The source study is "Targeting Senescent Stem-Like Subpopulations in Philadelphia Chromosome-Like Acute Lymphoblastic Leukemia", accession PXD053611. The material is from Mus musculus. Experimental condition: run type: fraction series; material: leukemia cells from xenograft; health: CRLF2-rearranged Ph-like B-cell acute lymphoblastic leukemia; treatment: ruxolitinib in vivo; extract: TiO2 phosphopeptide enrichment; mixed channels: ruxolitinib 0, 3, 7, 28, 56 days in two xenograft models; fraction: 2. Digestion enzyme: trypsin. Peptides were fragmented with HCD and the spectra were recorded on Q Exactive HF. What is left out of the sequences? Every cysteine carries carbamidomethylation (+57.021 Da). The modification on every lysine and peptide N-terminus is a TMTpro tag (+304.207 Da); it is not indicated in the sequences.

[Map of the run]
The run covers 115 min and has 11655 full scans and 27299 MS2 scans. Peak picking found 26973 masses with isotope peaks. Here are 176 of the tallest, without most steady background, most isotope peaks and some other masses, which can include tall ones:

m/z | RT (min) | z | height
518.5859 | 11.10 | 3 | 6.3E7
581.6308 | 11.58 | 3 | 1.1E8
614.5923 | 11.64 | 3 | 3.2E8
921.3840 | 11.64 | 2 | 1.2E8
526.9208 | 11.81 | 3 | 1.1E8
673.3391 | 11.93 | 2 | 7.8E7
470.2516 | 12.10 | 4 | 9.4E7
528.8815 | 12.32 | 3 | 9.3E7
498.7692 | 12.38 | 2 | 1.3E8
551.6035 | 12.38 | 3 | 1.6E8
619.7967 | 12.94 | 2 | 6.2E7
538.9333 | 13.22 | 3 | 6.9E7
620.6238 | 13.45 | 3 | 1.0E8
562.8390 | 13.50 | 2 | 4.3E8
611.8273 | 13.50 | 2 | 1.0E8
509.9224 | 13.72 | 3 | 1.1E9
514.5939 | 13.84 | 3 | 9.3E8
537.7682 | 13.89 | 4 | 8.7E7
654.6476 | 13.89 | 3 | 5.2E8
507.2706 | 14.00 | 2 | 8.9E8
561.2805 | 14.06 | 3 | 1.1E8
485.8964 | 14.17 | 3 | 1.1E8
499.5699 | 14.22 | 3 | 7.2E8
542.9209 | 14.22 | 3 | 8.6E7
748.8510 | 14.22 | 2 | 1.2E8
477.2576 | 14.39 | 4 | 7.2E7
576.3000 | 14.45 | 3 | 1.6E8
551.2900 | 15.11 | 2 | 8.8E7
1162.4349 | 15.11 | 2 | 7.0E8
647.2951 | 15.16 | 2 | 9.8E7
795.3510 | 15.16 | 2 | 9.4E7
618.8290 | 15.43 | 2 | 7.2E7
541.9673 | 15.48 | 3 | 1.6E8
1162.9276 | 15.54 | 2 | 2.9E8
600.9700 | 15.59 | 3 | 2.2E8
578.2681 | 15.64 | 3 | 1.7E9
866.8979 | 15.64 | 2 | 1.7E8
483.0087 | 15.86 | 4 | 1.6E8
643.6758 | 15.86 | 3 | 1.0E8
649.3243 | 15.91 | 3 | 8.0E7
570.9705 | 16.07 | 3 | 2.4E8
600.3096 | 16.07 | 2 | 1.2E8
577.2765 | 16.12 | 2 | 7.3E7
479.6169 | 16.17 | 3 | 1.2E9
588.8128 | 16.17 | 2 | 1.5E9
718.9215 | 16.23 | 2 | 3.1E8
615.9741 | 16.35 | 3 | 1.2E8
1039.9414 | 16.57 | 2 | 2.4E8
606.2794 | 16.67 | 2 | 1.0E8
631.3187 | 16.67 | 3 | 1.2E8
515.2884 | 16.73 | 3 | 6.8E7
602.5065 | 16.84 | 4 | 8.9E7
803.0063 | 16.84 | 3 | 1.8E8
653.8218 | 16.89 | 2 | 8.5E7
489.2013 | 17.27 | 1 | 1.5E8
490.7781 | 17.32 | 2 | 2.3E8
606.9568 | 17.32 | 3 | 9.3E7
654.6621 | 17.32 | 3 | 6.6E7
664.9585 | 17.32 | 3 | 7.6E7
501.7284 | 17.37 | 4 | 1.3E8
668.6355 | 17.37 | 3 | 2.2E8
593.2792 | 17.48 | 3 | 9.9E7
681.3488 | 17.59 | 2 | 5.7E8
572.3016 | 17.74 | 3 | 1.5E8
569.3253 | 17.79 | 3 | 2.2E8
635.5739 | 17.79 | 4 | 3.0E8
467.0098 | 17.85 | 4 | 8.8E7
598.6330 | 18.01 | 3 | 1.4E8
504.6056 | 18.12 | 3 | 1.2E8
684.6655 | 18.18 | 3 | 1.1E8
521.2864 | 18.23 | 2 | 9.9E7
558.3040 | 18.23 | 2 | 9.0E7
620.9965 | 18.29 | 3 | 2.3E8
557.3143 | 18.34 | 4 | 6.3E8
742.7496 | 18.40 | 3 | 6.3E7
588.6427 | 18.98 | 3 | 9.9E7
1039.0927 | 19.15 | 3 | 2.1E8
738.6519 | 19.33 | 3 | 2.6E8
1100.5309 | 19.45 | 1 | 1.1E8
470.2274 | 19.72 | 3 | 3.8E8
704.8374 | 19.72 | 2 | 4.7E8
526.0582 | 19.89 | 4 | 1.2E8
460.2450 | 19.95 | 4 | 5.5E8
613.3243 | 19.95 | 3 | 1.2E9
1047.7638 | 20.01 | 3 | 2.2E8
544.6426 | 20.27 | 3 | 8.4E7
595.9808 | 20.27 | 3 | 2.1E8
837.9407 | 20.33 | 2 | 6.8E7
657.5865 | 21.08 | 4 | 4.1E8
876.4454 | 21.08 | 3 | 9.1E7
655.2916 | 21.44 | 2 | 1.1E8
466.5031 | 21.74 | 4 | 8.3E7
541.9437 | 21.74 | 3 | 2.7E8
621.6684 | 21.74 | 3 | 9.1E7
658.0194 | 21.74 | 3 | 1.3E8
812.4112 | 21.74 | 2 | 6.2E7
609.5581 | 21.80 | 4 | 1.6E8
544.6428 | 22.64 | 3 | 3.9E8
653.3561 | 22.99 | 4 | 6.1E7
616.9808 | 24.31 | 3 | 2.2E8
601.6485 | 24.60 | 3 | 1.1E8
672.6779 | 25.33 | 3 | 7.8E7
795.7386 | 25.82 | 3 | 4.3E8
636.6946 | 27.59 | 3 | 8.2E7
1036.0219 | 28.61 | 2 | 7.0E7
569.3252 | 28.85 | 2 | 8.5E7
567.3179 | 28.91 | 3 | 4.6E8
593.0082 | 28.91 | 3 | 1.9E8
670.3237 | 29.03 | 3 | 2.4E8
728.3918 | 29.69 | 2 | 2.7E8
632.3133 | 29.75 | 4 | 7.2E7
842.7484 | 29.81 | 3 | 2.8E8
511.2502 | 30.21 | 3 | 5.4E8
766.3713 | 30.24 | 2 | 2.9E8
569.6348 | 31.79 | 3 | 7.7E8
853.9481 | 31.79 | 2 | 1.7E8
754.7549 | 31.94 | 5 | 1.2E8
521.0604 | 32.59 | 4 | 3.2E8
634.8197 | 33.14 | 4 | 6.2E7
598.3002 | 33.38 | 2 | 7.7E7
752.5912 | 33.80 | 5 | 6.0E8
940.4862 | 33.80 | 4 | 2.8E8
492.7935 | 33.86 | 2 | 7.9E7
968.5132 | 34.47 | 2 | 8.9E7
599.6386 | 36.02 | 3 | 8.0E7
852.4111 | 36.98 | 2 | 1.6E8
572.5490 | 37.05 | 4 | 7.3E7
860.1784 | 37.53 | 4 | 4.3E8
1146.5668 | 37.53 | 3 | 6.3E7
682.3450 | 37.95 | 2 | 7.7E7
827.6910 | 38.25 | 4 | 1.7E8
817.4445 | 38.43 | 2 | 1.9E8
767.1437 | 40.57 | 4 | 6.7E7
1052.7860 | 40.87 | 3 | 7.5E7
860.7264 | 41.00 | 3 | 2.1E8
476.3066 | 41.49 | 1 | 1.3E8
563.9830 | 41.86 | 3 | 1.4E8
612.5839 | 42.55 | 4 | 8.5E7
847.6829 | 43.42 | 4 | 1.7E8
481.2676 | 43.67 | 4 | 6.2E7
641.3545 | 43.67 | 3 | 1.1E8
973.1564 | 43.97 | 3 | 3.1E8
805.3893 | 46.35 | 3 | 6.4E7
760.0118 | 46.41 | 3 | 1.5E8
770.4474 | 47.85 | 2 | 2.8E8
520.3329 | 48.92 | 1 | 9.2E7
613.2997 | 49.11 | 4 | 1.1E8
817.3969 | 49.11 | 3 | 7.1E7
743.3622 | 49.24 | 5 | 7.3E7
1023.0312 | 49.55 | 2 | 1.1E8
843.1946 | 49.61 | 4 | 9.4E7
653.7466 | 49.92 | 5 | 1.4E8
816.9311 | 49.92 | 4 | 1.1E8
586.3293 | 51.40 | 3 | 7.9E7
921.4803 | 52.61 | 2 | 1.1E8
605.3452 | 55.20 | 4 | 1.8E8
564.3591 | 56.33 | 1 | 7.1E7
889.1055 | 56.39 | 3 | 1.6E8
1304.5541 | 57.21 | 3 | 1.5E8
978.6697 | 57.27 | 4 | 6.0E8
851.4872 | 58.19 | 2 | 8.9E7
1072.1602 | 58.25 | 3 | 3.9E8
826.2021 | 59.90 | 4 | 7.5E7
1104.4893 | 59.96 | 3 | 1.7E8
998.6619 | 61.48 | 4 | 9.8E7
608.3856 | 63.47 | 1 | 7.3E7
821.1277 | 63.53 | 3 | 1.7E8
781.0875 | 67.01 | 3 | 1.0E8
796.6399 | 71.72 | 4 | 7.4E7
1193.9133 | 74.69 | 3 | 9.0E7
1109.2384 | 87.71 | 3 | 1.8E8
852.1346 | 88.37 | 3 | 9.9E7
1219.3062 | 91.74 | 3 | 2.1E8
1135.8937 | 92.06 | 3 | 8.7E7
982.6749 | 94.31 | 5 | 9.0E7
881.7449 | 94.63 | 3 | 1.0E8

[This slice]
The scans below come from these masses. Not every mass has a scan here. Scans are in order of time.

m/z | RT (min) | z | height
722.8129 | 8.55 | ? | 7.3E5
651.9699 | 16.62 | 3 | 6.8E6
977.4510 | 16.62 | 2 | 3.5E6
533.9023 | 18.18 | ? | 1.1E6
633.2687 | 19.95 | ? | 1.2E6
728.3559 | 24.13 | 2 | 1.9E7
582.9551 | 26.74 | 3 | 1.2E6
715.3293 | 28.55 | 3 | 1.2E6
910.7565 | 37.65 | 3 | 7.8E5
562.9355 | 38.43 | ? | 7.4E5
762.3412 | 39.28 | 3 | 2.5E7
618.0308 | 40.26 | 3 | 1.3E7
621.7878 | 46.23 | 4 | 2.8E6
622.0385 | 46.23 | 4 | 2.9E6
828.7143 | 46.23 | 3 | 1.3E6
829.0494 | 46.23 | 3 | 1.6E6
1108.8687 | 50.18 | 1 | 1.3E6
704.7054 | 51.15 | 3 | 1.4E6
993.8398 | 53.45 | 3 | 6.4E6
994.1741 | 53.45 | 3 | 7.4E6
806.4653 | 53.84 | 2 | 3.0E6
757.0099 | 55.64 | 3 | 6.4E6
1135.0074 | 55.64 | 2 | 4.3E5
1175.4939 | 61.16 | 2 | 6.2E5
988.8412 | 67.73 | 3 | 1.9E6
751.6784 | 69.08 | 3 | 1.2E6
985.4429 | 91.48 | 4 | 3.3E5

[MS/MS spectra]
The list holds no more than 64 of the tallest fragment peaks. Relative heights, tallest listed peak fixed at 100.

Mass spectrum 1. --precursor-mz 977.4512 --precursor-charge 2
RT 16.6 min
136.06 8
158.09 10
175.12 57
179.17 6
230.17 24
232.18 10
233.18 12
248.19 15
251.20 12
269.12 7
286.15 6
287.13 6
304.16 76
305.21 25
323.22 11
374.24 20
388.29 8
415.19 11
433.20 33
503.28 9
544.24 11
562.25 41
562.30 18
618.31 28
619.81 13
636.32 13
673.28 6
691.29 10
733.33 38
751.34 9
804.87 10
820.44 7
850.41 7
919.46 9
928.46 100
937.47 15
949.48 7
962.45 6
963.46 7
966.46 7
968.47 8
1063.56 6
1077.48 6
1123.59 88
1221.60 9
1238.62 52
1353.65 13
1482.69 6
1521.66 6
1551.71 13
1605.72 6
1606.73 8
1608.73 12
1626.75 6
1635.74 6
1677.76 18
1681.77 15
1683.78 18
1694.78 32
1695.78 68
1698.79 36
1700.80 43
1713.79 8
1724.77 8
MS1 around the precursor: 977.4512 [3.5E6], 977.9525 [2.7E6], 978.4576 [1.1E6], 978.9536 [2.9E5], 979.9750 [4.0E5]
Fragment ions: 158.09 -> y1-NH3 | 175.12 -> y1 | 286.15 -> y2-H2O | 287.13 -> y2-NH3 | 304.16 -> y2 | 305.21 -> intact tag | 415.19 -> y3-H2O | 433.20 -> y3 | 503.28 -> b2-H3PO4 | 544.24 -> y4-H2O | 562.25 -> y4 | 562.30 -> y6²⁺ | 618.31 -> b3-H3PO4 | 619.81 -> y7²⁺ | 673.28 -> y5-H2O | 691.29 -> y5 | 733.33 -> b4-H3PO4 | 820.44 -> int KEEE | 928.46 -> precursor-H3PO4²⁺ | 1123.59 -> y6 | 1221.60 -> y7-NH3 | 1238.62 -> y7 | 1353.65 -> y8 | 1482.69 -> y9
Interpretation: S[+79.9663]EDDKEEEER
ID confidence: 0.99

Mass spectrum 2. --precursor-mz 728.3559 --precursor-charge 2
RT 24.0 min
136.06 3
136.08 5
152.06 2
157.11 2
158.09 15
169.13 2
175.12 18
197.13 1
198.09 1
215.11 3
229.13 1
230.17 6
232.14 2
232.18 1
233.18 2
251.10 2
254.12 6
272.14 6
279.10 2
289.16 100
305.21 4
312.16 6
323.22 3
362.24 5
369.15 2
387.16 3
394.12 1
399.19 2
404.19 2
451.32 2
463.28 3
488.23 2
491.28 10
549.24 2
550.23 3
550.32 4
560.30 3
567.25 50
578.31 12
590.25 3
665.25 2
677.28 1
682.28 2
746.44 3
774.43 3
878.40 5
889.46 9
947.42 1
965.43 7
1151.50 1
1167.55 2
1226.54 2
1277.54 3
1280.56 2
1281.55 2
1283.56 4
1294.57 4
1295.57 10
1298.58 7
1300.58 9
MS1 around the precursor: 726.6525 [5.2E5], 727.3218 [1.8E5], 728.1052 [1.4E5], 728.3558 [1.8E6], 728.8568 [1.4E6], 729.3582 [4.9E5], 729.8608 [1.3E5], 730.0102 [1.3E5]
Fragment ions: 136.08 -> imm. Y | 157.11 -> y1-H2O | 158.09 -> y1-NH3 | 169.13 -> int PV-CO | 175.12 -> y1 | 197.13 -> int PV | 215.11 -> y2-NH3 | 232.14 -> y2 | 251.10 -> int DY-CO | 272.14 -> y3-NH3 | 279.10 -> int DY | 289.16 -> y3 | 305.21 -> intact tag | 312.16 -> int PVD | 362.24 -> b1 | 387.16 -> y4-NH3 | 394.12 -> int DYD | 399.19 -> int SPVD | 404.19 -> y4 | 463.28 -> a2 | 491.28 -> b2 | 549.24 -> y5-H2O | 550.23 -> y5-NH3 | 550.32 -> a3 | 560.30 -> b3-H2O | 567.25 -> y5 | 578.31 -> b3 | 590.25 -> int PVDYD | 665.25 -> y6-NH3 | 682.28 -> y6 | 746.44 -> a5 | 774.43 -> b5 | 878.40 -> y8 | 889.46 -> b6 | 947.42 -> y9-H2O | 965.43 -> y9 | 1167.55 -> b8
Interpretation: GESPVDYDGGR
ID confidence: 0.99

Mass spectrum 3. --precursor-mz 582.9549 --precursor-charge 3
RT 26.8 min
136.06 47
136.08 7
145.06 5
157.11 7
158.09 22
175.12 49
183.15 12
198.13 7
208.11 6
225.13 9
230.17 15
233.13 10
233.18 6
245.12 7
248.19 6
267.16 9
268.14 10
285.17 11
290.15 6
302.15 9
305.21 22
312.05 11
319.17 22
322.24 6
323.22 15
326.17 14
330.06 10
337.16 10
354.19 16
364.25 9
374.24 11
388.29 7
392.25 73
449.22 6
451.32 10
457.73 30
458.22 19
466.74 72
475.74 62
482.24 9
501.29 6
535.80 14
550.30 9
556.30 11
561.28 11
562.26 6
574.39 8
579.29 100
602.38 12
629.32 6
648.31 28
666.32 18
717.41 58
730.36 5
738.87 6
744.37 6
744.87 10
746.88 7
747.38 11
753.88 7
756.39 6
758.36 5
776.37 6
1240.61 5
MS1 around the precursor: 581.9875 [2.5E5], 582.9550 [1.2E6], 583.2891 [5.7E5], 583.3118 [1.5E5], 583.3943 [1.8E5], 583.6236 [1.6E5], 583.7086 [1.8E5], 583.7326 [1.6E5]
Fragment ions: 136.08 -> imm. Y | 145.06 -> int GS | 157.11 -> y1-H2O | 158.09 -> y1-NH3 | 175.12 -> y1 | 245.12 -> y2-NH3 | 285.17 -> int QR | 290.15 -> y5²⁺ | 302.15 -> y3-NH3 | 305.21 -> intact tag | 319.17 -> y3 | 326.17 -> int PLD | 364.25 -> a1 | 392.25 -> b1 | 466.74 -> y8-H3PO4²⁺ | 482.24 -> y4 | 501.29 -> b6²⁺ | 535.80 -> b7-H3PO4²⁺ | 550.30 -> precursor-H3PO4³⁺ | 561.28 -> y5-H2O | 562.26 -> y5-NH3 | 574.39 -> a3 | 579.29 -> y5 | 602.38 -> b3 | 629.32 -> y11-H3PO4²⁺ | 648.31 -> y6-H3PO4 | 717.41 -> b4
Interpretation: SPLDQRS[+79.9663]PYGSR
ID confidence: 0.99

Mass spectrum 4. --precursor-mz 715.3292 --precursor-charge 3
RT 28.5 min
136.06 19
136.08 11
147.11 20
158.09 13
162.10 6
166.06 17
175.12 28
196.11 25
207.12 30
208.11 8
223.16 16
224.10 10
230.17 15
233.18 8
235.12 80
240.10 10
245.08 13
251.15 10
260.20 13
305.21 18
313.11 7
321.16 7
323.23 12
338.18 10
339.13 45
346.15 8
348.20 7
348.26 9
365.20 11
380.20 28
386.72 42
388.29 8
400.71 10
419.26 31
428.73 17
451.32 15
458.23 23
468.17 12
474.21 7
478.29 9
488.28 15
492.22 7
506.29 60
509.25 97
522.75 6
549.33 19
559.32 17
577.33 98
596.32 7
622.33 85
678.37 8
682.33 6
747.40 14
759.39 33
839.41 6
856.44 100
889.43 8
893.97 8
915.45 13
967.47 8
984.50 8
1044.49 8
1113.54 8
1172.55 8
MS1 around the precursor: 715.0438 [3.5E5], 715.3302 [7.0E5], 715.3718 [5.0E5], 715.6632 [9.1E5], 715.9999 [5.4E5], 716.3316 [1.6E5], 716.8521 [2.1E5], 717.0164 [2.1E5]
Fragment ions: 136.08 -> imm. Y | 158.09 -> y1-NH3 | 175.12 -> y1 | 207.12 -> int PH-CO | 223.16 -> int HI-CO | 235.12 -> int PH | 245.08 -> int DE | 251.15 -> int HI | 305.21 -> intact tag | 321.16 -> y2-NH3 | 338.18 -> y2 | 348.20 -> int PHI | 380.20 -> y6²⁺ | 419.26 -> b1 | 428.73 -> y7²⁺ | 478.29 -> a2 | 488.28 -> b2-H2O | 492.22 -> y4-NH3 | 506.29 -> b2 | 509.25 -> y4 | 549.33 -> a3 | 559.32 -> b3-H2O | 577.33 -> b3 | 622.33 -> y5 | 678.37 -> b4 | 682.33 -> int PHIGNY | 747.40 -> b5-H3PO4 | 759.39 -> y6 | 839.41 -> y7-NH3 | 856.44 -> y7 | 967.47 -> y8-NH3 | 984.50 -> y8 | 1113.54 -> y9
Interpretation: NSATS[+79.9663]ADEQPHIGNYR
ID confidence: 0.98

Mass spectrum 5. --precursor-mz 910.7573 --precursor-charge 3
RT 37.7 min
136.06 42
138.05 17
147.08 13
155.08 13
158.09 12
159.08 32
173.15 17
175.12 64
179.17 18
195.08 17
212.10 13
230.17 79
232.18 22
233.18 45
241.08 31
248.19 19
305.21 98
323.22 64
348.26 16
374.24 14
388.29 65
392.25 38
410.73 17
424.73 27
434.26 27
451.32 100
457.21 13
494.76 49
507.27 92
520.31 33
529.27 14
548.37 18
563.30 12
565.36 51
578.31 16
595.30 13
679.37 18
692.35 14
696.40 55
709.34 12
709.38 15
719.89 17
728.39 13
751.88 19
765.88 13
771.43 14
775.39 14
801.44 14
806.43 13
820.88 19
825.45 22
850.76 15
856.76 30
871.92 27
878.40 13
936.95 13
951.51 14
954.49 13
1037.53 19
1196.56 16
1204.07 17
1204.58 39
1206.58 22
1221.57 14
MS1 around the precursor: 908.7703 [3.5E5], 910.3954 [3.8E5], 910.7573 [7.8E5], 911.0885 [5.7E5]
Fragment ions: 305.21 -> intact tag | 392.25 -> b1 | 424.73 -> b5²⁺ | 451.32 -> y1 | 494.76 -> b7-H3PO4²⁺ | 507.27 -> b2 | 565.36 -> y2 | 578.31 -> b3 | 595.30 -> b10-H3PO4²⁺ | 679.37 -> y3-NH3 | 692.35 -> b4 | 696.40 -> y3 | 709.34 -> b14-H3PO4²⁺ | 765.88 -> b15-H3PO4²⁺ | 825.45 -> y4 | 954.49 -> y5 | 1037.53 -> y6-CH4SO
Interpretation: SDANRAS[+79.9663]SGGGGGGLM[+15.9949]EEMNK via the M+1 peak
ID confidence: 0.95

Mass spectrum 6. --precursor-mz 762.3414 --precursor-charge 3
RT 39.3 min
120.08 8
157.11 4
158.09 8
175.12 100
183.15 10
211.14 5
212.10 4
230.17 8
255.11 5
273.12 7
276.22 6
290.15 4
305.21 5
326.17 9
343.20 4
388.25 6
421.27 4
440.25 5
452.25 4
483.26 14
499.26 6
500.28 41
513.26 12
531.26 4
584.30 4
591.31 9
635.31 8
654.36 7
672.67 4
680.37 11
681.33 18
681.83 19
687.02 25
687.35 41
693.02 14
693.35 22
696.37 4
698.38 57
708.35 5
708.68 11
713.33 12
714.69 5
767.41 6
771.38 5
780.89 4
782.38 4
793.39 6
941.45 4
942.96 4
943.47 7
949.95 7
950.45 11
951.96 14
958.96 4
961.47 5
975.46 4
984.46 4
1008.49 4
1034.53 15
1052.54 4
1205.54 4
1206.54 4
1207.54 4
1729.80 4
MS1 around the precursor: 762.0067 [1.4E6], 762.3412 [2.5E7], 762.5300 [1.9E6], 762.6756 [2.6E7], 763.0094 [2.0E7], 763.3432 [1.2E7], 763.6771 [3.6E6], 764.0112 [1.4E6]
Fragment ions: 120.08 -> imm. F | 157.11 -> y1-H2O | 158.09 -> y1-NH3 | 175.12 -> y1 | 273.12 -> y2-NH3 | 290.15 -> y2 | 305.21 -> intact tag | 326.17 -> int PLD | 452.25 -> b1 | 483.26 -> y4-NH3 | 500.28 -> y4 | 584.30 -> y5-NH3 | 635.31 -> b3-CH4SO | 680.37 -> y6-H2O | 698.38 -> y6 | 767.41 -> y7-H3PO4 | 782.38 -> b4-CH4SO
Interpretation: M[+15.9949]SCFSRPSM[+15.9949]S[+79.9663]PTPLDR
ID confidence: 0.80

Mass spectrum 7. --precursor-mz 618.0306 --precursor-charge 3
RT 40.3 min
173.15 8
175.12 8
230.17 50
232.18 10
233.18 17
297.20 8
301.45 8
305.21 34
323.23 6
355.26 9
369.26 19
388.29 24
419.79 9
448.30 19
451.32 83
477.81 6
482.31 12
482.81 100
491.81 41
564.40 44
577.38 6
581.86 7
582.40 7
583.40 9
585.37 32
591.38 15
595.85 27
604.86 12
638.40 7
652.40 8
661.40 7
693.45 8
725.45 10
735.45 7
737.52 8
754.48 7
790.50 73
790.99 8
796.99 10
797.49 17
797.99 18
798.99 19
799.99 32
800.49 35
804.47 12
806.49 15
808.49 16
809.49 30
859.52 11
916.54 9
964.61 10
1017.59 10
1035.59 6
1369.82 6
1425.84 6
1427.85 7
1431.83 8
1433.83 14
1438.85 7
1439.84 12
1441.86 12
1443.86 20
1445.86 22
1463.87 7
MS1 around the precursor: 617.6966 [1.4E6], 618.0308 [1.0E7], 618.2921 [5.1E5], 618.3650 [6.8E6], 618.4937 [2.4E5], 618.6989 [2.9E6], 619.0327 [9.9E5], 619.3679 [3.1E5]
Fragment ions: 305.21 -> intact tag | 369.26 -> b1²⁺ | 419.79 -> b2²⁺ | 448.30 -> b3²⁺ | 451.32 -> y1 | 482.81 -> b4-H3PO4²⁺ | 564.40 -> y2 | 585.37 -> precursor-H3PO4³⁺ | 595.85 -> b6-H3PO4²⁺ | 652.40 -> b7-H3PO4²⁺ | 693.45 -> y3 | 737.52 -> b1 | 790.50 -> y4 | 859.52 -> y5-H3PO4 | 916.54 -> y6-H3PO4 | 964.61 -> b4-H3PO4 | 1017.59 -> y7-H3PO4
Interpretation: KTGS[+79.9663]PEIK
ID confidence: 0.99

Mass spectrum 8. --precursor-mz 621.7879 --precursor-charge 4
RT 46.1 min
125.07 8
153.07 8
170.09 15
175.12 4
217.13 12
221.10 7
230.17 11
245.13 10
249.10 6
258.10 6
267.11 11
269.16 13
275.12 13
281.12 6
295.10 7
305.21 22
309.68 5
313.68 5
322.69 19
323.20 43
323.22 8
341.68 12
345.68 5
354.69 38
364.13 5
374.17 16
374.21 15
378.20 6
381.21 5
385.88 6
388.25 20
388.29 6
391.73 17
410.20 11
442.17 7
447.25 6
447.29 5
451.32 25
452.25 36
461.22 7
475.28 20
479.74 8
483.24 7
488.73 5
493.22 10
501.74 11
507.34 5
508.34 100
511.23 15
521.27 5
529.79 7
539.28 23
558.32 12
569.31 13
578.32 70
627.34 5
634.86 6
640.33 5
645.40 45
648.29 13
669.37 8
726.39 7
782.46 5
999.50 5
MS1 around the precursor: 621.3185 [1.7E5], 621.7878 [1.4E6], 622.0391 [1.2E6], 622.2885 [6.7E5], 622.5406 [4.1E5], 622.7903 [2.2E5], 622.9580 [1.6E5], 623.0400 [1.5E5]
Fragment ions: 217.13 -> int PF-CO | 245.13 -> int PF | 249.10 -> int EH-H2O | 267.11 -> int EH | 275.12 -> int HH | 305.21 -> intact tag | 323.20 -> y3²⁺ | 374.17 -> int PFE | 385.88 -> y7³⁺ | 391.73 -> y4²⁺ | 447.25 -> y5-H2O²⁺ | 451.32 -> y1 | 452.25 -> b1 | 475.28 -> b2-CH4SO | 508.34 -> y2 | 511.23 -> int PFEH | 521.27 -> b2-H2O | 529.79 -> y6²⁺ | 539.28 -> b2 | 569.31 -> y7-H2O²⁺ | 578.32 -> y7²⁺ | 634.86 -> y8²⁺ | 640.33 -> b3 | 645.40 -> y3 | 648.29 -> int PFEHH | 669.37 -> y9-H3PO4²⁺ | 726.39 -> y10-H3PO4²⁺ | 782.46 -> y4
Interpretation: M[+15.9949]STS[+79.9663]QNS[+79.9663]IPFEHHGK
ID confidence: 0.95

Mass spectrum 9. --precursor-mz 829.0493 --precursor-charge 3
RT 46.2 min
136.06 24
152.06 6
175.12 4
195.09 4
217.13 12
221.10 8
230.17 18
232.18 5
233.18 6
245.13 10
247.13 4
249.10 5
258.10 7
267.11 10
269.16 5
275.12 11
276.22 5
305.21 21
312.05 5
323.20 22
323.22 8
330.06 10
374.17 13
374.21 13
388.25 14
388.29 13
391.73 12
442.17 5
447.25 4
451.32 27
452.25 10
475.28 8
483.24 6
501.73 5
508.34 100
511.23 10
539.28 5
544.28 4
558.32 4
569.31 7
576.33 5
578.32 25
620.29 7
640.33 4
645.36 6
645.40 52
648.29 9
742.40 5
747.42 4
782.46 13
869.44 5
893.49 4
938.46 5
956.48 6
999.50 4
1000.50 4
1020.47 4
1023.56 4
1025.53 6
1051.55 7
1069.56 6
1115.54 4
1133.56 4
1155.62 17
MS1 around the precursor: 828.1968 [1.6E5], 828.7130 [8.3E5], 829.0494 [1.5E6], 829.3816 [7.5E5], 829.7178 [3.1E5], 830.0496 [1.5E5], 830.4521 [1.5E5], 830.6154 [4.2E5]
Fragment ions: 195.09 -> int HG | 217.13 -> int PF-CO | 245.13 -> int PF | 247.13 -> int HH-CO | 249.10 -> int EH-H2O | 267.11 -> int EH | 275.12 -> int HH | 305.21 -> intact tag | 323.20 -> y3²⁺ | 374.17 -> int PFE | 391.73 -> y4²⁺ | 447.25 -> y5-H2O²⁺ | 451.32 -> y1 | 452.25 -> b1 | 475.28 -> b2-CH4SO | 508.34 -> y2 | 511.23 -> int PFEH | 539.28 -> b2 | 569.31 -> y7-H2O²⁺ | 576.33 -> b3-CH4SO | 578.32 -> y7²⁺ | 640.33 -> b3 | 645.40 -> y3 | 648.29 -> int PFEHH | 782.46 -> y4 | 893.49 -> y5-H2O | 1155.62 -> y7
Interpretation: M[+15.9949]STS[+79.9663]QNS[+79.9663]IPFEHHGK via the M+1 peak
ID confidence: 0.75
Alternatives: M[+15.9949]ST[+79.9663]S[+79.9663]QNSIPFEHHGK via the M+1 peak [0.05]
The peaks do not settle the modification site.

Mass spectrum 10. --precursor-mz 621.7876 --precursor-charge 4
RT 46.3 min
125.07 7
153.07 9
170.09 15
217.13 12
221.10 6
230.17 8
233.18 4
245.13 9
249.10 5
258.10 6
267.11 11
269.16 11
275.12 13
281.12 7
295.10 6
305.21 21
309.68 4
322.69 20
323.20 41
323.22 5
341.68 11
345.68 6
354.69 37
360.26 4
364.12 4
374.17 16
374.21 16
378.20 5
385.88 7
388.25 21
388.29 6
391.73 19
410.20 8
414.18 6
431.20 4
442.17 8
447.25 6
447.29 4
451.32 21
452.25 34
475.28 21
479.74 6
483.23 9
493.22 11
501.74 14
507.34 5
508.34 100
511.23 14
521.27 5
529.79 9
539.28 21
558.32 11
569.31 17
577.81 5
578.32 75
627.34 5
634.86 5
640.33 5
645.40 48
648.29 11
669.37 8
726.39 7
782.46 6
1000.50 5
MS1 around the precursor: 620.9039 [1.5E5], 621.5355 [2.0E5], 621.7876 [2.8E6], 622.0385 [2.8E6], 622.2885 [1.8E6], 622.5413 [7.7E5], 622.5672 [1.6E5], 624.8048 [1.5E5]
The same precursor as scan 8 and at about the same time. Recurring here: that scan's y3, y3²⁺, y4, y4²⁺, y6²⁺, y7²⁺, y7³⁺ and y8²⁺.
Fragment ions: 217.13 -> int PF-CO | 245.13 -> int PF | 249.10 -> int EH-H2O | 267.11 -> int EH | 275.12 -> int HH | 305.21 -> intact tag | 323.20 -> y3²⁺ | 374.17 -> int PFE | 385.88 -> y7³⁺ | 391.73 -> y4²⁺ | 414.18 -> int FEH | 447.25 -> y5-H2O²⁺ | 451.32 -> y1 | 452.25 -> b1 | 475.28 -> b2-CH4SO | 508.34 -> y2 | 511.23 -> int PFEH | 521.27 -> b2-H2O | 529.79 -> y6²⁺ | 539.28 -> b2 | 569.31 -> y7-H2O²⁺ | 578.32 -> y7²⁺ | 634.86 -> y8²⁺ | 640.33 -> b3 | 645.40 -> y3 | 648.29 -> int PFEHH | 669.37 -> y9-H3PO4²⁺ | 726.39 -> y10-H3PO4²⁺ | 782.46 -> y4
Interpretation: M[+15.9949]STS[+79.9663]QNS[+79.9663]IPFEHHGK
ID confidence: 0.95

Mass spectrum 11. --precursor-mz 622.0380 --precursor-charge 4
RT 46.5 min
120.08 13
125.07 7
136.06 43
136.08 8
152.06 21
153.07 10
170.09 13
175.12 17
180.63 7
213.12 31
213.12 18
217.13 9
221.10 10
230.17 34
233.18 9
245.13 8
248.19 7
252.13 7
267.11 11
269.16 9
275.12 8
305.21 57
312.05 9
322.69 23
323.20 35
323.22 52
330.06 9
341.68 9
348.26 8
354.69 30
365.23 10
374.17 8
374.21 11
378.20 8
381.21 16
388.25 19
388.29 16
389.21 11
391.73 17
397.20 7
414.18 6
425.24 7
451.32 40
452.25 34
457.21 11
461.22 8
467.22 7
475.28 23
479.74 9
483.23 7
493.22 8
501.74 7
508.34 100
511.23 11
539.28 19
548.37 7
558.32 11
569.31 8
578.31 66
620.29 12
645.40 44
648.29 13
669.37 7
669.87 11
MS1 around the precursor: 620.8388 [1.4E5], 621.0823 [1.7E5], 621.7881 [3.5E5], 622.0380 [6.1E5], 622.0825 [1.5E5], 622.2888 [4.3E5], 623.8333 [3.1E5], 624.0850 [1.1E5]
Fragment ions: 120.08 -> imm. F | 305.21 -> intact tag | 323.20 -> y3²⁺ | 374.17 -> int PFE | 391.73 -> y4²⁺ | 414.18 -> int FEH | 451.32 -> y1 | 452.25 -> b1 | 475.28 -> b2-CH4SO | 508.34 -> y2 | 511.23 -> int PFEH | 539.28 -> b2 | 569.31 -> y7-H2O²⁺ | 578.31 -> y7²⁺ | 645.40 -> y3 | 648.29 -> int PFEHH | 669.37 -> y9-H3PO4²⁺ | 669.87 -> y9-H3PO4²⁺ isotope
Interpretation: M[+15.9949]STS[+79.9663]QNS[+79.9663]IPFEHHGK via the M+1 peak
ID confidence: 0.40
Alternatives: M[+15.9949]ST[+79.9663]SQNS[+79.9663]IPFEHHGK via the M+1 peak [0.35]; M[+15.9949]ST[+79.9663]S[+79.9663]QNSIPFEHHGK via the M+1 peak [0.05]
The peaks do not settle the modification site.

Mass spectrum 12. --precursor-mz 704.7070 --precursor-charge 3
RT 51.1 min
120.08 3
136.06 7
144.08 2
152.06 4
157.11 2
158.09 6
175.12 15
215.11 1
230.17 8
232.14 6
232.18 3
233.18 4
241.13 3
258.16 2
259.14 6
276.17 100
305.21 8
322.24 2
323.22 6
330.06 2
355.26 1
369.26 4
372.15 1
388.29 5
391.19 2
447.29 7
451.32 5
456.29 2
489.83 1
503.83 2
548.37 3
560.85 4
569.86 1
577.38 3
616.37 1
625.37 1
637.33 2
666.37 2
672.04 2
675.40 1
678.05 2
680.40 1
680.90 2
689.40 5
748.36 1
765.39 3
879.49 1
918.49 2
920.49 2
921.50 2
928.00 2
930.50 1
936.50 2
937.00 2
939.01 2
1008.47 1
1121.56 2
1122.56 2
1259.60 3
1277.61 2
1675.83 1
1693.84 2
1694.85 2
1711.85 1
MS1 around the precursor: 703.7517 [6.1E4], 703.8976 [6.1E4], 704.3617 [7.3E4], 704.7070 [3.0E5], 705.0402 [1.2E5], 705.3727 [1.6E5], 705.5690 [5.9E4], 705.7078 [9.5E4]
Fragment ions: 120.08 -> imm. F | 157.11 -> y1-H2O | 158.09 -> y1-NH3 | 175.12 -> y1 | 258.16 -> y2-H2O | 259.14 -> y2-NH3 | 276.17 -> y2 | 305.21 -> intact tag | 369.26 -> b1²⁺ | 372.15 -> int NEQ | 391.19 -> y3 | 447.29 -> b3-H3PO4²⁺ | 503.83 -> b4-H3PO4²⁺ | 560.85 -> b5-H3PO4²⁺ | 625.37 -> b6-H3PO4²⁺ | 637.33 -> y5 | 672.04 -> precursor-H3PO4³⁺ | 689.40 -> b7-H3PO4²⁺ | 748.36 -> y6-NH3 | 765.39 -> y6 | 1008.47 -> y8 | 1121.56 -> y9 | 1122.56 -> y9 isotope | 1277.61 -> y11-H3PO4
Interpretation: KSS[+79.9663]INEQFVDTR
ID confidence: 0.75
Alternatives: KS[+79.9663]SINEQFVDTR [0.25]
The peaks do not settle the modification site.

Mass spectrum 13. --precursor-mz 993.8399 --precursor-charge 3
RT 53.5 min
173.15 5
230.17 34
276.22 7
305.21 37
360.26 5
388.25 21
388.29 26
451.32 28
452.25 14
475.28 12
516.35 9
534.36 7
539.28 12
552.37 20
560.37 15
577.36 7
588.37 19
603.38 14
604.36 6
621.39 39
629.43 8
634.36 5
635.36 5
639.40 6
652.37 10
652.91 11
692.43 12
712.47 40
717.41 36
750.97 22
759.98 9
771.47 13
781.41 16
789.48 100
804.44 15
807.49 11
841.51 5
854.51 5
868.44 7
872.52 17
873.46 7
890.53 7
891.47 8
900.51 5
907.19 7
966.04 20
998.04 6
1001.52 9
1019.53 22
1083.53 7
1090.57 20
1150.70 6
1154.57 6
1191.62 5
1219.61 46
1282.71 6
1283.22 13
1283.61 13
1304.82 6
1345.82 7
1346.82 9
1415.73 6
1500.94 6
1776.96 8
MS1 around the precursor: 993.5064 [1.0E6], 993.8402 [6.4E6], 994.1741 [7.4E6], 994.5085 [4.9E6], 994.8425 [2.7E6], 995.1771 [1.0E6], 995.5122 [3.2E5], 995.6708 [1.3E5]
Fragment ions: 305.21 -> intact tag | 451.32 -> y1 | 452.25 -> b1 | 475.28 -> b2-CH4SO | 534.36 -> y2-H2O | 539.28 -> b2 | 552.37 -> y2 | 588.37 -> b3-CH4SO | 621.39 -> y3-H3PO4 | 629.43 -> int PVK | 634.36 -> b3-H2O | 652.37 -> b3 | 692.43 -> y4-H3PO4 | 717.41 -> b4-CH4SO | 781.41 -> b4 | 789.48 -> y5-H3PO4 | 804.44 -> b5-CH4SO | 868.44 -> b5 | 891.47 -> b6-CH4SO | 998.04 -> b13-H3PO4²⁺ | 1019.53 -> b7-CH4SO | 1083.53 -> b7 | 1090.57 -> b8-CH4SO | 1154.57 -> b8 | 1219.61 -> b9-CH4SO | 1283.61 -> b9 | 1415.73 -> b11-CH4SO
Interpretation: M[+15.9949]SLESSQAEPVKT[+79.9663]PAS[+79.9663]TK
ID confidence: 0.90
Alternatives: M[+15.9949]SLESSQAEPVKT[+79.9663]PAST[+79.9663]K [0.05]
The peaks do not settle the modification site.

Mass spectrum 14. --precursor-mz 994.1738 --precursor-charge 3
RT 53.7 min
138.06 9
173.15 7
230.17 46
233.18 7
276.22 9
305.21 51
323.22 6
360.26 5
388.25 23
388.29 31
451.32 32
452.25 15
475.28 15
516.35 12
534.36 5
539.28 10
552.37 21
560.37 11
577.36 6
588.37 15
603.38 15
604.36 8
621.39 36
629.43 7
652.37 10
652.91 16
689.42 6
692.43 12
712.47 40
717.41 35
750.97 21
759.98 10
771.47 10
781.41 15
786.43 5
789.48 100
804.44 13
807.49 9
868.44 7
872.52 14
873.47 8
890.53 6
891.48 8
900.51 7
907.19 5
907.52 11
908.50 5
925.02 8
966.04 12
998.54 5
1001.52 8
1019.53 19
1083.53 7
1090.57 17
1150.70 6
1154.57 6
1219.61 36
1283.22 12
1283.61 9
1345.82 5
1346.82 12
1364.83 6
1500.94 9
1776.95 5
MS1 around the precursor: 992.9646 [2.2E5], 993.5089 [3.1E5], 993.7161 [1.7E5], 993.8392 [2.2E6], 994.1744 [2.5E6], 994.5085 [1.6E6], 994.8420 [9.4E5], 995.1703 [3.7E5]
Fragment ions: 305.21 -> intact tag | 451.32 -> y1 | 452.25 -> b1 | 475.28 -> b2-CH4SO | 534.36 -> y2-H2O | 539.28 -> b2 | 552.37 -> y2 | 588.37 -> b3-CH4SO | 621.39 -> y3-H3PO4 | 629.43 -> int PVK | 652.37 -> b3 | 692.43 -> y4-H3PO4 | 717.41 -> b4-CH4SO | 781.41 -> b4 | 789.48 -> y5-H3PO4 | 804.44 -> b5-CH4SO | 868.44 -> b5 | 891.48 -> b6-CH4SO | 1019.53 -> b7-CH4SO | 1083.53 -> b7 | 1090.57 -> b8-CH4SO | 1154.57 -> b8 | 1219.61 -> b9-CH4SO | 1283.61 -> b9
Interpretation: M[+15.9949]SLESSQAEPVKT[+79.9663]PAS[+79.9663]TK via the M+1 peak
ID confidence: 0.85
Alternatives: M[+15.9949]SLESS[+79.9663]QAEPVKTPAS[+79.9663]TK via the M+1 peak [0.05]; M[+15.9949]SLESSQAEPVKT[+79.9663]PAST[+79.9663]K via the M+1 peak [0.05]
The peaks do not settle the modification site.

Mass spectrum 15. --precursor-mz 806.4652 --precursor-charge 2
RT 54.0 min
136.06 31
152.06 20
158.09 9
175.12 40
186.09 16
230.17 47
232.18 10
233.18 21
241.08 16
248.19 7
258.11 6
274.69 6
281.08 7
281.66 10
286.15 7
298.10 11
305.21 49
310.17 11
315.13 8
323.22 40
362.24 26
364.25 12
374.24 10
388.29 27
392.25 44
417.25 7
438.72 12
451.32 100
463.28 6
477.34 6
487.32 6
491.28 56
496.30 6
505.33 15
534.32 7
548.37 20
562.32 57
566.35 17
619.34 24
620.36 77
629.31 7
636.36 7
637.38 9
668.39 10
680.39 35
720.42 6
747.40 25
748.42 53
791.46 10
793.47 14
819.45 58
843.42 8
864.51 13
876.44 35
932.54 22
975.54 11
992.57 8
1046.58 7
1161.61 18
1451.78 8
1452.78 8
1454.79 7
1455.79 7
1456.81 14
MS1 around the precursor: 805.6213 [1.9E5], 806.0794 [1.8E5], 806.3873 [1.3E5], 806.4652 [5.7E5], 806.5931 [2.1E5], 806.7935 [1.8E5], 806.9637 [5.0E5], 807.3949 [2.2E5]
Fragment ions: 305.21 -> intact tag | 315.13 -> int DQA | 364.25 -> a1 | 392.25 -> b1 | 451.32 -> y1 | 477.34 -> a2 | 487.32 -> b2-H2O | 505.33 -> b2 | 566.35 -> y2 | 620.36 -> b3 | 680.39 -> y3 | 720.42 -> a4 | 748.42 -> b4 | 791.46 -> a5 | 793.47 -> y4 | 819.45 -> b5 | 864.51 -> y5 | 932.54 -> b6 | 975.54 -> y6-NH3 | 992.57 -> y6 | 1046.58 -> b7 | 1161.61 -> b8
Interpretation: SLDQAINDK
ID confidence: 0.99

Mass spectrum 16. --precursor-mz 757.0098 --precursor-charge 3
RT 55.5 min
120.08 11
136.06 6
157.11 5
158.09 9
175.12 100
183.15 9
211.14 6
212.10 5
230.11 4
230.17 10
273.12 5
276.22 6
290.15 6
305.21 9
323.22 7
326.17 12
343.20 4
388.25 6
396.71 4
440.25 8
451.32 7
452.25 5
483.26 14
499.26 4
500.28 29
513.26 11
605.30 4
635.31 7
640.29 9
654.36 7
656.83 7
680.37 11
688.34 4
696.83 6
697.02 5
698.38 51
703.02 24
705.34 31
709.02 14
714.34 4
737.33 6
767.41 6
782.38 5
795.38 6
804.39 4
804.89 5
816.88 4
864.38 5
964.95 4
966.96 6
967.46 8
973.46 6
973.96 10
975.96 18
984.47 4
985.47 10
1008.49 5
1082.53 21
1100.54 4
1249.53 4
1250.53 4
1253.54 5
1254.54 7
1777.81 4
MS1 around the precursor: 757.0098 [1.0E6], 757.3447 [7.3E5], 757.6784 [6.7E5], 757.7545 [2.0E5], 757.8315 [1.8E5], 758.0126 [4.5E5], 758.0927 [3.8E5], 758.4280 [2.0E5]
Fragment ions: 120.08 -> imm. F | 157.11 -> y1-H2O | 158.09 -> y1-NH3 | 175.12 -> y1 | 183.15 -> int PL-CO | 211.14 -> int PL | 273.12 -> y2-NH3 | 290.15 -> y2 | 305.21 -> intact tag | 326.17 -> int PLD | 452.25 -> b1 | 483.26 -> y4-NH3 | 500.28 -> y4 | 635.31 -> b3-CH4SO | 680.37 -> y6-H2O | 698.38 -> y6 | 737.33 -> b10-H3PO4²⁺ | 767.41 -> y7-H3PO4 | 782.38 -> b4-CH4SO | 816.88 -> y14-H3PO4²⁺ | 985.47 -> y9-H3PO4 | 1082.53 -> y10-H3PO4
Interpretation: M[+15.9949]SCFSRPSMS[+79.9663]PTPLDR
ID confidence: 0.95

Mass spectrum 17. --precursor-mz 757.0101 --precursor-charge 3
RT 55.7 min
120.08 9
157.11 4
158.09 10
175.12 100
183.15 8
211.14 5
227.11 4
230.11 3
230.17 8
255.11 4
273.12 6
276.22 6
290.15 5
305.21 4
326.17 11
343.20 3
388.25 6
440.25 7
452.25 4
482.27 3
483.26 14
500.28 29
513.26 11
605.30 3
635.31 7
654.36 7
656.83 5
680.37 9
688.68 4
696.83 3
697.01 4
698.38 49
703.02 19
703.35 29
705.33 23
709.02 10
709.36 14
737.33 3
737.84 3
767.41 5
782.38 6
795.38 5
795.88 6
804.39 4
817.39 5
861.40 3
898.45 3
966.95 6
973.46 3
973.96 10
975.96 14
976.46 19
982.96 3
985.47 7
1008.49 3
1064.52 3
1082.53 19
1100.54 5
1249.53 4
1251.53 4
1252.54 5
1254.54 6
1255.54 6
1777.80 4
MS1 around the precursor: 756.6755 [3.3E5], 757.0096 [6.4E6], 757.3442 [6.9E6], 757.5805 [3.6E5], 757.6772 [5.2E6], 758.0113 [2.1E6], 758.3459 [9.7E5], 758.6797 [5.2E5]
Same precursor as scan 16 and at about the same time. Recurring here: that scan's b1, y1, y2, y4 and y6.
Fragment ions: 120.08 -> imm. F | 157.11 -> y1-H2O | 158.09 -> y1-NH3 | 175.12 -> y1 | 183.15 -> int PL-CO | 211.14 -> int PL | 273.12 -> y2-NH3 | 290.15 -> y2 | 305.21 -> intact tag | 326.17 -> int PLD | 452.25 -> b1 | 482.27 -> y4-H2O | 483.26 -> y4-NH3 | 500.28 -> y4 | 635.31 -> b3-CH4SO | 680.37 -> y6-H2O | 698.38 -> y6 | 737.33 -> b10-H3PO4²⁺ | 737.84 -> b10-H3PO4²⁺ isotope | 767.41 -> y7-H3PO4 | 782.38 -> b4-CH4SO | 898.45 -> y8-H3PO4 | 985.47 -> y9-H3PO4 | 1082.53 -> y10-H3PO4
Interpretation: M[+15.9949]SCFSRPSMS[+79.9663]PTPLDR
ID confidence: 0.95

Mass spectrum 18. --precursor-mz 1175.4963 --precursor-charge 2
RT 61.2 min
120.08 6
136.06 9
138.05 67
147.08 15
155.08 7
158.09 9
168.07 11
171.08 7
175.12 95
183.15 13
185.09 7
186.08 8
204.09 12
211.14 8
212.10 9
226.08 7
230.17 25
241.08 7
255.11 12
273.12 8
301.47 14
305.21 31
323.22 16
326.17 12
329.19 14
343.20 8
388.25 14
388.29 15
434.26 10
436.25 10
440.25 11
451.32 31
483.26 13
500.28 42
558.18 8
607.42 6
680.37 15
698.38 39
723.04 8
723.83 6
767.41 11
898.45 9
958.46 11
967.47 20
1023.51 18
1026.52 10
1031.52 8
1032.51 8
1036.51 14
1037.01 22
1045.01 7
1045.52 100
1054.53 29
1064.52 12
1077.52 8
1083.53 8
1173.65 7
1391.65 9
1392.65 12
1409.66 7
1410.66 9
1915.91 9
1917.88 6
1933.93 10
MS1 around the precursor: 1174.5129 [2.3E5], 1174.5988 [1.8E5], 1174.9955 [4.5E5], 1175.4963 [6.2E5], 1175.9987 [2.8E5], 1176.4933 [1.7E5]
Fragment ions: 120.08 -> imm. F | 158.09 -> y1-NH3 | 175.12 -> y1 | 273.12 -> y2-NH3 | 305.21 -> intact tag | 326.17 -> int PLD | 436.25 -> b1 | 483.26 -> y4-NH3 | 500.28 -> y4 | 680.37 -> y6-H2O | 698.38 -> y6 | 767.41 -> y7-H3PO4
Interpretation: MS[+79.9663]CFSRPSM[+15.9949]S[+79.9663]PTPLDR via the M+1 peak
ID confidence: 0.40
Alternatives: MSCFS[+79.9663]RPSM[+15.9949]S[+79.9663]PTPLDR via the M+1 peak [0.30]; MSCFSRPS[+79.9663]M[+15.9949]S[+79.9663]PTPLDR via the M+1 peak [0.10]
The peaks do not settle the modification site.

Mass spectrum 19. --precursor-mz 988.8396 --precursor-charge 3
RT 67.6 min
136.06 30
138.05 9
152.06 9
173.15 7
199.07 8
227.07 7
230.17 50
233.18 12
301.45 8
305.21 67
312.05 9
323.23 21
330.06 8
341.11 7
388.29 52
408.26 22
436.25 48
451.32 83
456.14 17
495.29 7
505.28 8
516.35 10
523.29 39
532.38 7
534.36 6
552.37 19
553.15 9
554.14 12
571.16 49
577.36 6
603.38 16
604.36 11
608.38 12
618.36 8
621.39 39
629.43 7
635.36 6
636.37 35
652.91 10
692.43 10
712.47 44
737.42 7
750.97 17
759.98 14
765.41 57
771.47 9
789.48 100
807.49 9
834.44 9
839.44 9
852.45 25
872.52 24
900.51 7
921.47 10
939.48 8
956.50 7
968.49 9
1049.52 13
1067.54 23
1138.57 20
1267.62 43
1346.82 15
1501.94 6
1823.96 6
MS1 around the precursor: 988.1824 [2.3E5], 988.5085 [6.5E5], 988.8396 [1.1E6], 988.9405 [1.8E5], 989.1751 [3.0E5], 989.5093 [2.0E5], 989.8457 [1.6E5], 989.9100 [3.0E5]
Fragment ions: 305.21 -> intact tag | 408.26 -> a1 | 436.25 -> b1 | 451.32 -> y1 | 495.29 -> a2 | 505.28 -> b2-H2O | 523.29 -> b2 | 532.38 -> int VK | 534.36 -> y2-H2O | 552.37 -> y2 | 608.38 -> a3 | 618.36 -> b3-H2O | 621.39 -> y3-H3PO4 | 629.43 -> int PVK | 636.37 -> b3 | 692.43 -> y4-H3PO4 | 737.42 -> a4 | 765.41 -> b4 | 789.48 -> y5-H3PO4 | 834.44 -> b5-H2O | 852.45 -> b5 | 921.47 -> b6-H2O | 939.48 -> b6 | 1049.52 -> b7-H2O | 1067.54 -> b7 | 1138.57 -> b8 | 1267.62 -> b9
Interpretation: MSLESSQAEPVKT[+79.9663]PAS[+79.9663]TK via the M+1 peak
ID confidence: 0.95
Alternatives: MSLESSQAEPVKT[+79.9663]PAST[+79.9663]K via the M+1 peak [0.05]
The peaks do not settle the modification site.

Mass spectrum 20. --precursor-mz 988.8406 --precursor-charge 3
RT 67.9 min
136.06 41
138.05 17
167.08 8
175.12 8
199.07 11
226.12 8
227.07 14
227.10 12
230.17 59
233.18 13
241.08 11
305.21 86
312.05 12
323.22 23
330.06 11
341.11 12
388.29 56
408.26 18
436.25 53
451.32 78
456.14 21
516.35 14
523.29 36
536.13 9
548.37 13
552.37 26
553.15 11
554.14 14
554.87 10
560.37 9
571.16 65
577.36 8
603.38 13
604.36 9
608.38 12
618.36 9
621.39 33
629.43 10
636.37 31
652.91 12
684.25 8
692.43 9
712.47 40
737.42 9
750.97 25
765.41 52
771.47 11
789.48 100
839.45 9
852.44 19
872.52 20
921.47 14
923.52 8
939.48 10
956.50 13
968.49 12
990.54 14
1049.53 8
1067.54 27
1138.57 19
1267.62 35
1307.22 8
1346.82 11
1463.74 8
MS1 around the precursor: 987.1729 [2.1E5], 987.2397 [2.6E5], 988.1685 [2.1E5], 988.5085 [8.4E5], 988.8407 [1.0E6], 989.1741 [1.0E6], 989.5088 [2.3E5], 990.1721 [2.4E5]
Fragment ions: 227.10 -> int EP | 305.21 -> intact tag | 408.26 -> a1 | 436.25 -> b1 | 451.32 -> y1 | 523.29 -> b2 | 552.37 -> y2 | 608.38 -> a3 | 618.36 -> b3-H2O | 621.39 -> y3-H3PO4 | 629.43 -> int PVK | 636.37 -> b3 | 692.43 -> y4-H3PO4 | 737.42 -> a4 | 765.41 -> b4 | 789.48 -> y5-H3PO4 | 852.44 -> b5 | 921.47 -> b6-H2O | 939.48 -> b6 | 1049.53 -> b7-H2O | 1067.54 -> b7 | 1138.57 -> b8 | 1267.62 -> b9 | 1463.74 -> b11
Interpretation: MSLESSQAEPVKT[+79.9663]PAS[+79.9663]TK via the M+1 peak
ID confidence: 0.98

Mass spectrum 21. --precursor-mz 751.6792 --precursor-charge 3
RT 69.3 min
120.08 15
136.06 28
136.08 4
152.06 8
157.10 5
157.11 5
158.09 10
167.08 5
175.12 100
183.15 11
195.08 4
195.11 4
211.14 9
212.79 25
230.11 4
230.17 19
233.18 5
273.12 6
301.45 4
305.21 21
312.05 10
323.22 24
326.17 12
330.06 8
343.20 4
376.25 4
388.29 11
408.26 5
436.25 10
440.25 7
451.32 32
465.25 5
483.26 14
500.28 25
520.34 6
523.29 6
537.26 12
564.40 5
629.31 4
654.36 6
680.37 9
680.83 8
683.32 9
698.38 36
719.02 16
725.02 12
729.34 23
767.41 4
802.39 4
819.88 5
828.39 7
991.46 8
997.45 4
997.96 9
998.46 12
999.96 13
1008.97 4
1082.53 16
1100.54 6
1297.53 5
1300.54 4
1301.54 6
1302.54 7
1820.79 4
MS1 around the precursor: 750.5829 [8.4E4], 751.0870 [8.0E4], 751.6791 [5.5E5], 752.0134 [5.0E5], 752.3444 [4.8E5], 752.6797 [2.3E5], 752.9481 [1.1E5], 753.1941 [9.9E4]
Compared with scan 16, the neutral mass is about 15.99 Da lighter. Recurring here: scan 16's y1, y4 and y6. Shifted by that mass: that scan's b1 to 436.25.
Fragment ions: 120.08 -> imm. F | 157.11 -> y1-H2O | 158.09 -> y1-NH3 | 175.12 -> y1 | 183.15 -> int PL-CO | 211.14 -> int PL | 273.12 -> y2-NH3 | 305.21 -> intact tag | 326.17 -> int PLD | 408.26 -> a1 | 436.25 -> b1 | 483.26 -> y4-NH3 | 500.28 -> y4 | 523.29 -> b2 | 537.26 -> b6²⁺ | 629.31 -> b8²⁺ | 680.37 -> y6-H2O | 683.32 -> b3 | 698.38 -> y6 | 719.02 -> precursor-H3PO4³⁺ | 729.34 -> b10-H3PO4²⁺ | 767.41 -> y7-H3PO4 | 828.39 -> b12-H3PO4²⁺ | 1082.53 -> y10-H3PO4
Interpretation: MSCFSRPSMS[+79.9663]PTPLDR
ID confidence: 0.99

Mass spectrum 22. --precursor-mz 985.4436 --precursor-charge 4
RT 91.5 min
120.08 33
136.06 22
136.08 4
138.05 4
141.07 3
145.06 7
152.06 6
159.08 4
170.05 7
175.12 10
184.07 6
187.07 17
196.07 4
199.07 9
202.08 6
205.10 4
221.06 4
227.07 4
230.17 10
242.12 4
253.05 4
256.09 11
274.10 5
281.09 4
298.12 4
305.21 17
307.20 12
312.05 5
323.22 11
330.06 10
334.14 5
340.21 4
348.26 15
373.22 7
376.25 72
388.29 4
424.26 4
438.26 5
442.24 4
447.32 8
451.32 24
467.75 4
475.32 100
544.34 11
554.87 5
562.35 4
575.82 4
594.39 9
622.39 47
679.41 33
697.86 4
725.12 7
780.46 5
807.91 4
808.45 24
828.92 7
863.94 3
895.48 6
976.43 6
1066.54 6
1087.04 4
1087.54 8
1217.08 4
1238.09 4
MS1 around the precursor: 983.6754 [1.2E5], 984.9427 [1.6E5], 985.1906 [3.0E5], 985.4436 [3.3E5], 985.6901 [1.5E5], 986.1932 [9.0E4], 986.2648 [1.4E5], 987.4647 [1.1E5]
Fragment ions: 120.08 -> imm. F | 145.06 -> int SG | 159.08 -> int GE-CO | 175.12 -> y1 | 184.07 -> int SGG-H2O | 187.07 -> int GE | 202.08 -> int SGG | 205.10 -> int FG | 256.09 -> int GES-H2O | 274.10 -> int GES | 305.21 -> intact tag | 334.14 -> int FGE | 348.26 -> a1 | 373.22 -> y3 | 376.25 -> b1 | 442.24 -> y4-H3PO4 | 447.32 -> a2 | 475.32 -> b2 | 594.39 -> a3 | 622.39 -> b3 | 679.41 -> b4 | 780.46 -> a5 | 808.45 -> b5 | 895.48 -> b6
Interpretation: AVFGESGGGGGS[+79.9663]GEDEQFLGFGSDEEVRVRS[+79.9663]PTR via the M+2 peak
ID confidence: 0.45
Alternatives: AVFGESGGGGGSGEDEQFLGFGS[+79.9663]DEEVRVRS[+79.9663]PTR via the M+2 peak [0.35]; AVFGES[+79.9663]GGGGGSGEDEQFLGFGSDEEVRVRS[+79.9663]PTR via the M+2 peak [0.05]
The peaks do not settle the modification site.

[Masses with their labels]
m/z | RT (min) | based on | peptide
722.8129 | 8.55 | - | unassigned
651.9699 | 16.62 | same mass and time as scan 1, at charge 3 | S[+79.9663]EDDKEEEER
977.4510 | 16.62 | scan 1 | S[+79.9663]EDDKEEEER
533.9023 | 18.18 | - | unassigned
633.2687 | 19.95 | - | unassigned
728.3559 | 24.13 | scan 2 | GESPVDYDGGR
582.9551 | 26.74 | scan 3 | SPLDQRS[+79.9663]PYGSR
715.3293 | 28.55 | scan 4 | NSATS[+79.9663]ADEQPHIGNYR
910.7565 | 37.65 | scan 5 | SDANRAS[+79.9663]SGGGGGGLM[+15.9949]EEMNK via the M+1 peak
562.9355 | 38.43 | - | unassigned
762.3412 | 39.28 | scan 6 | M[+15.9949]SCFSRPSM[+15.9949]S[+79.9663]PTPLDR (uncertain)
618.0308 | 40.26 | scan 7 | KTGS[+79.9663]PEIK
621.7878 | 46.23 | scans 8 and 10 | M[+15.9949]STS[+79.9663]QNS[+79.9663]IPFEHHGK
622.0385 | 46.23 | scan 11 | M[+15.9949]STS[+79.9663]QNS[+79.9663]IPFEHHGK via the M+1 peak (only a guess)
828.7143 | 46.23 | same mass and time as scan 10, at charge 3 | M[+15.9949]STS[+79.9663]QNS[+79.9663]IPFEHHGK
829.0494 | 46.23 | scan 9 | M[+15.9949]STS[+79.9663]QNS[+79.9663]IPFEHHGK via the M+1 peak (uncertain)
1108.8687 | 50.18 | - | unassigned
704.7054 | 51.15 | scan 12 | KSS[+79.9663]INEQFVDTR (site uncertain)
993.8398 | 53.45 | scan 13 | M[+15.9949]SLESSQAEPVKT[+79.9663]PAS[+79.9663]TK (site uncertain)
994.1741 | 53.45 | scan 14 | M[+15.9949]SLESSQAEPVKT[+79.9663]PAS[+79.9663]TK via the M+1 peak (site uncertain)
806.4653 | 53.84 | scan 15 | SLDQAINDK
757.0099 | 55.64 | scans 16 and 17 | M[+15.9949]SCFSRPSMS[+79.9663]PTPLDR
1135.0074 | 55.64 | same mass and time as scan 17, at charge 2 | M[+15.9949]SCFSRPSMS[+79.9663]PTPLDR
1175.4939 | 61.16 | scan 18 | MS[+79.9663]CFSRPSM[+15.9949]S[+79.9663]PTPLDR via the M+1 peak (only a guess)
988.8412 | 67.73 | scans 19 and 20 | MSLESSQAEPVKT[+79.9663]PAS[+79.9663]TK via the M+1 peak
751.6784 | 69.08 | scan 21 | MSCFSRPSMS[+79.9663]PTPLDR
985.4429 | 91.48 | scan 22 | AVFGESGGGGGS[+79.9663]GEDEQFLGFGSDEEVRVRS[+79.9663]PTR via the M+2 peak (site uncertain)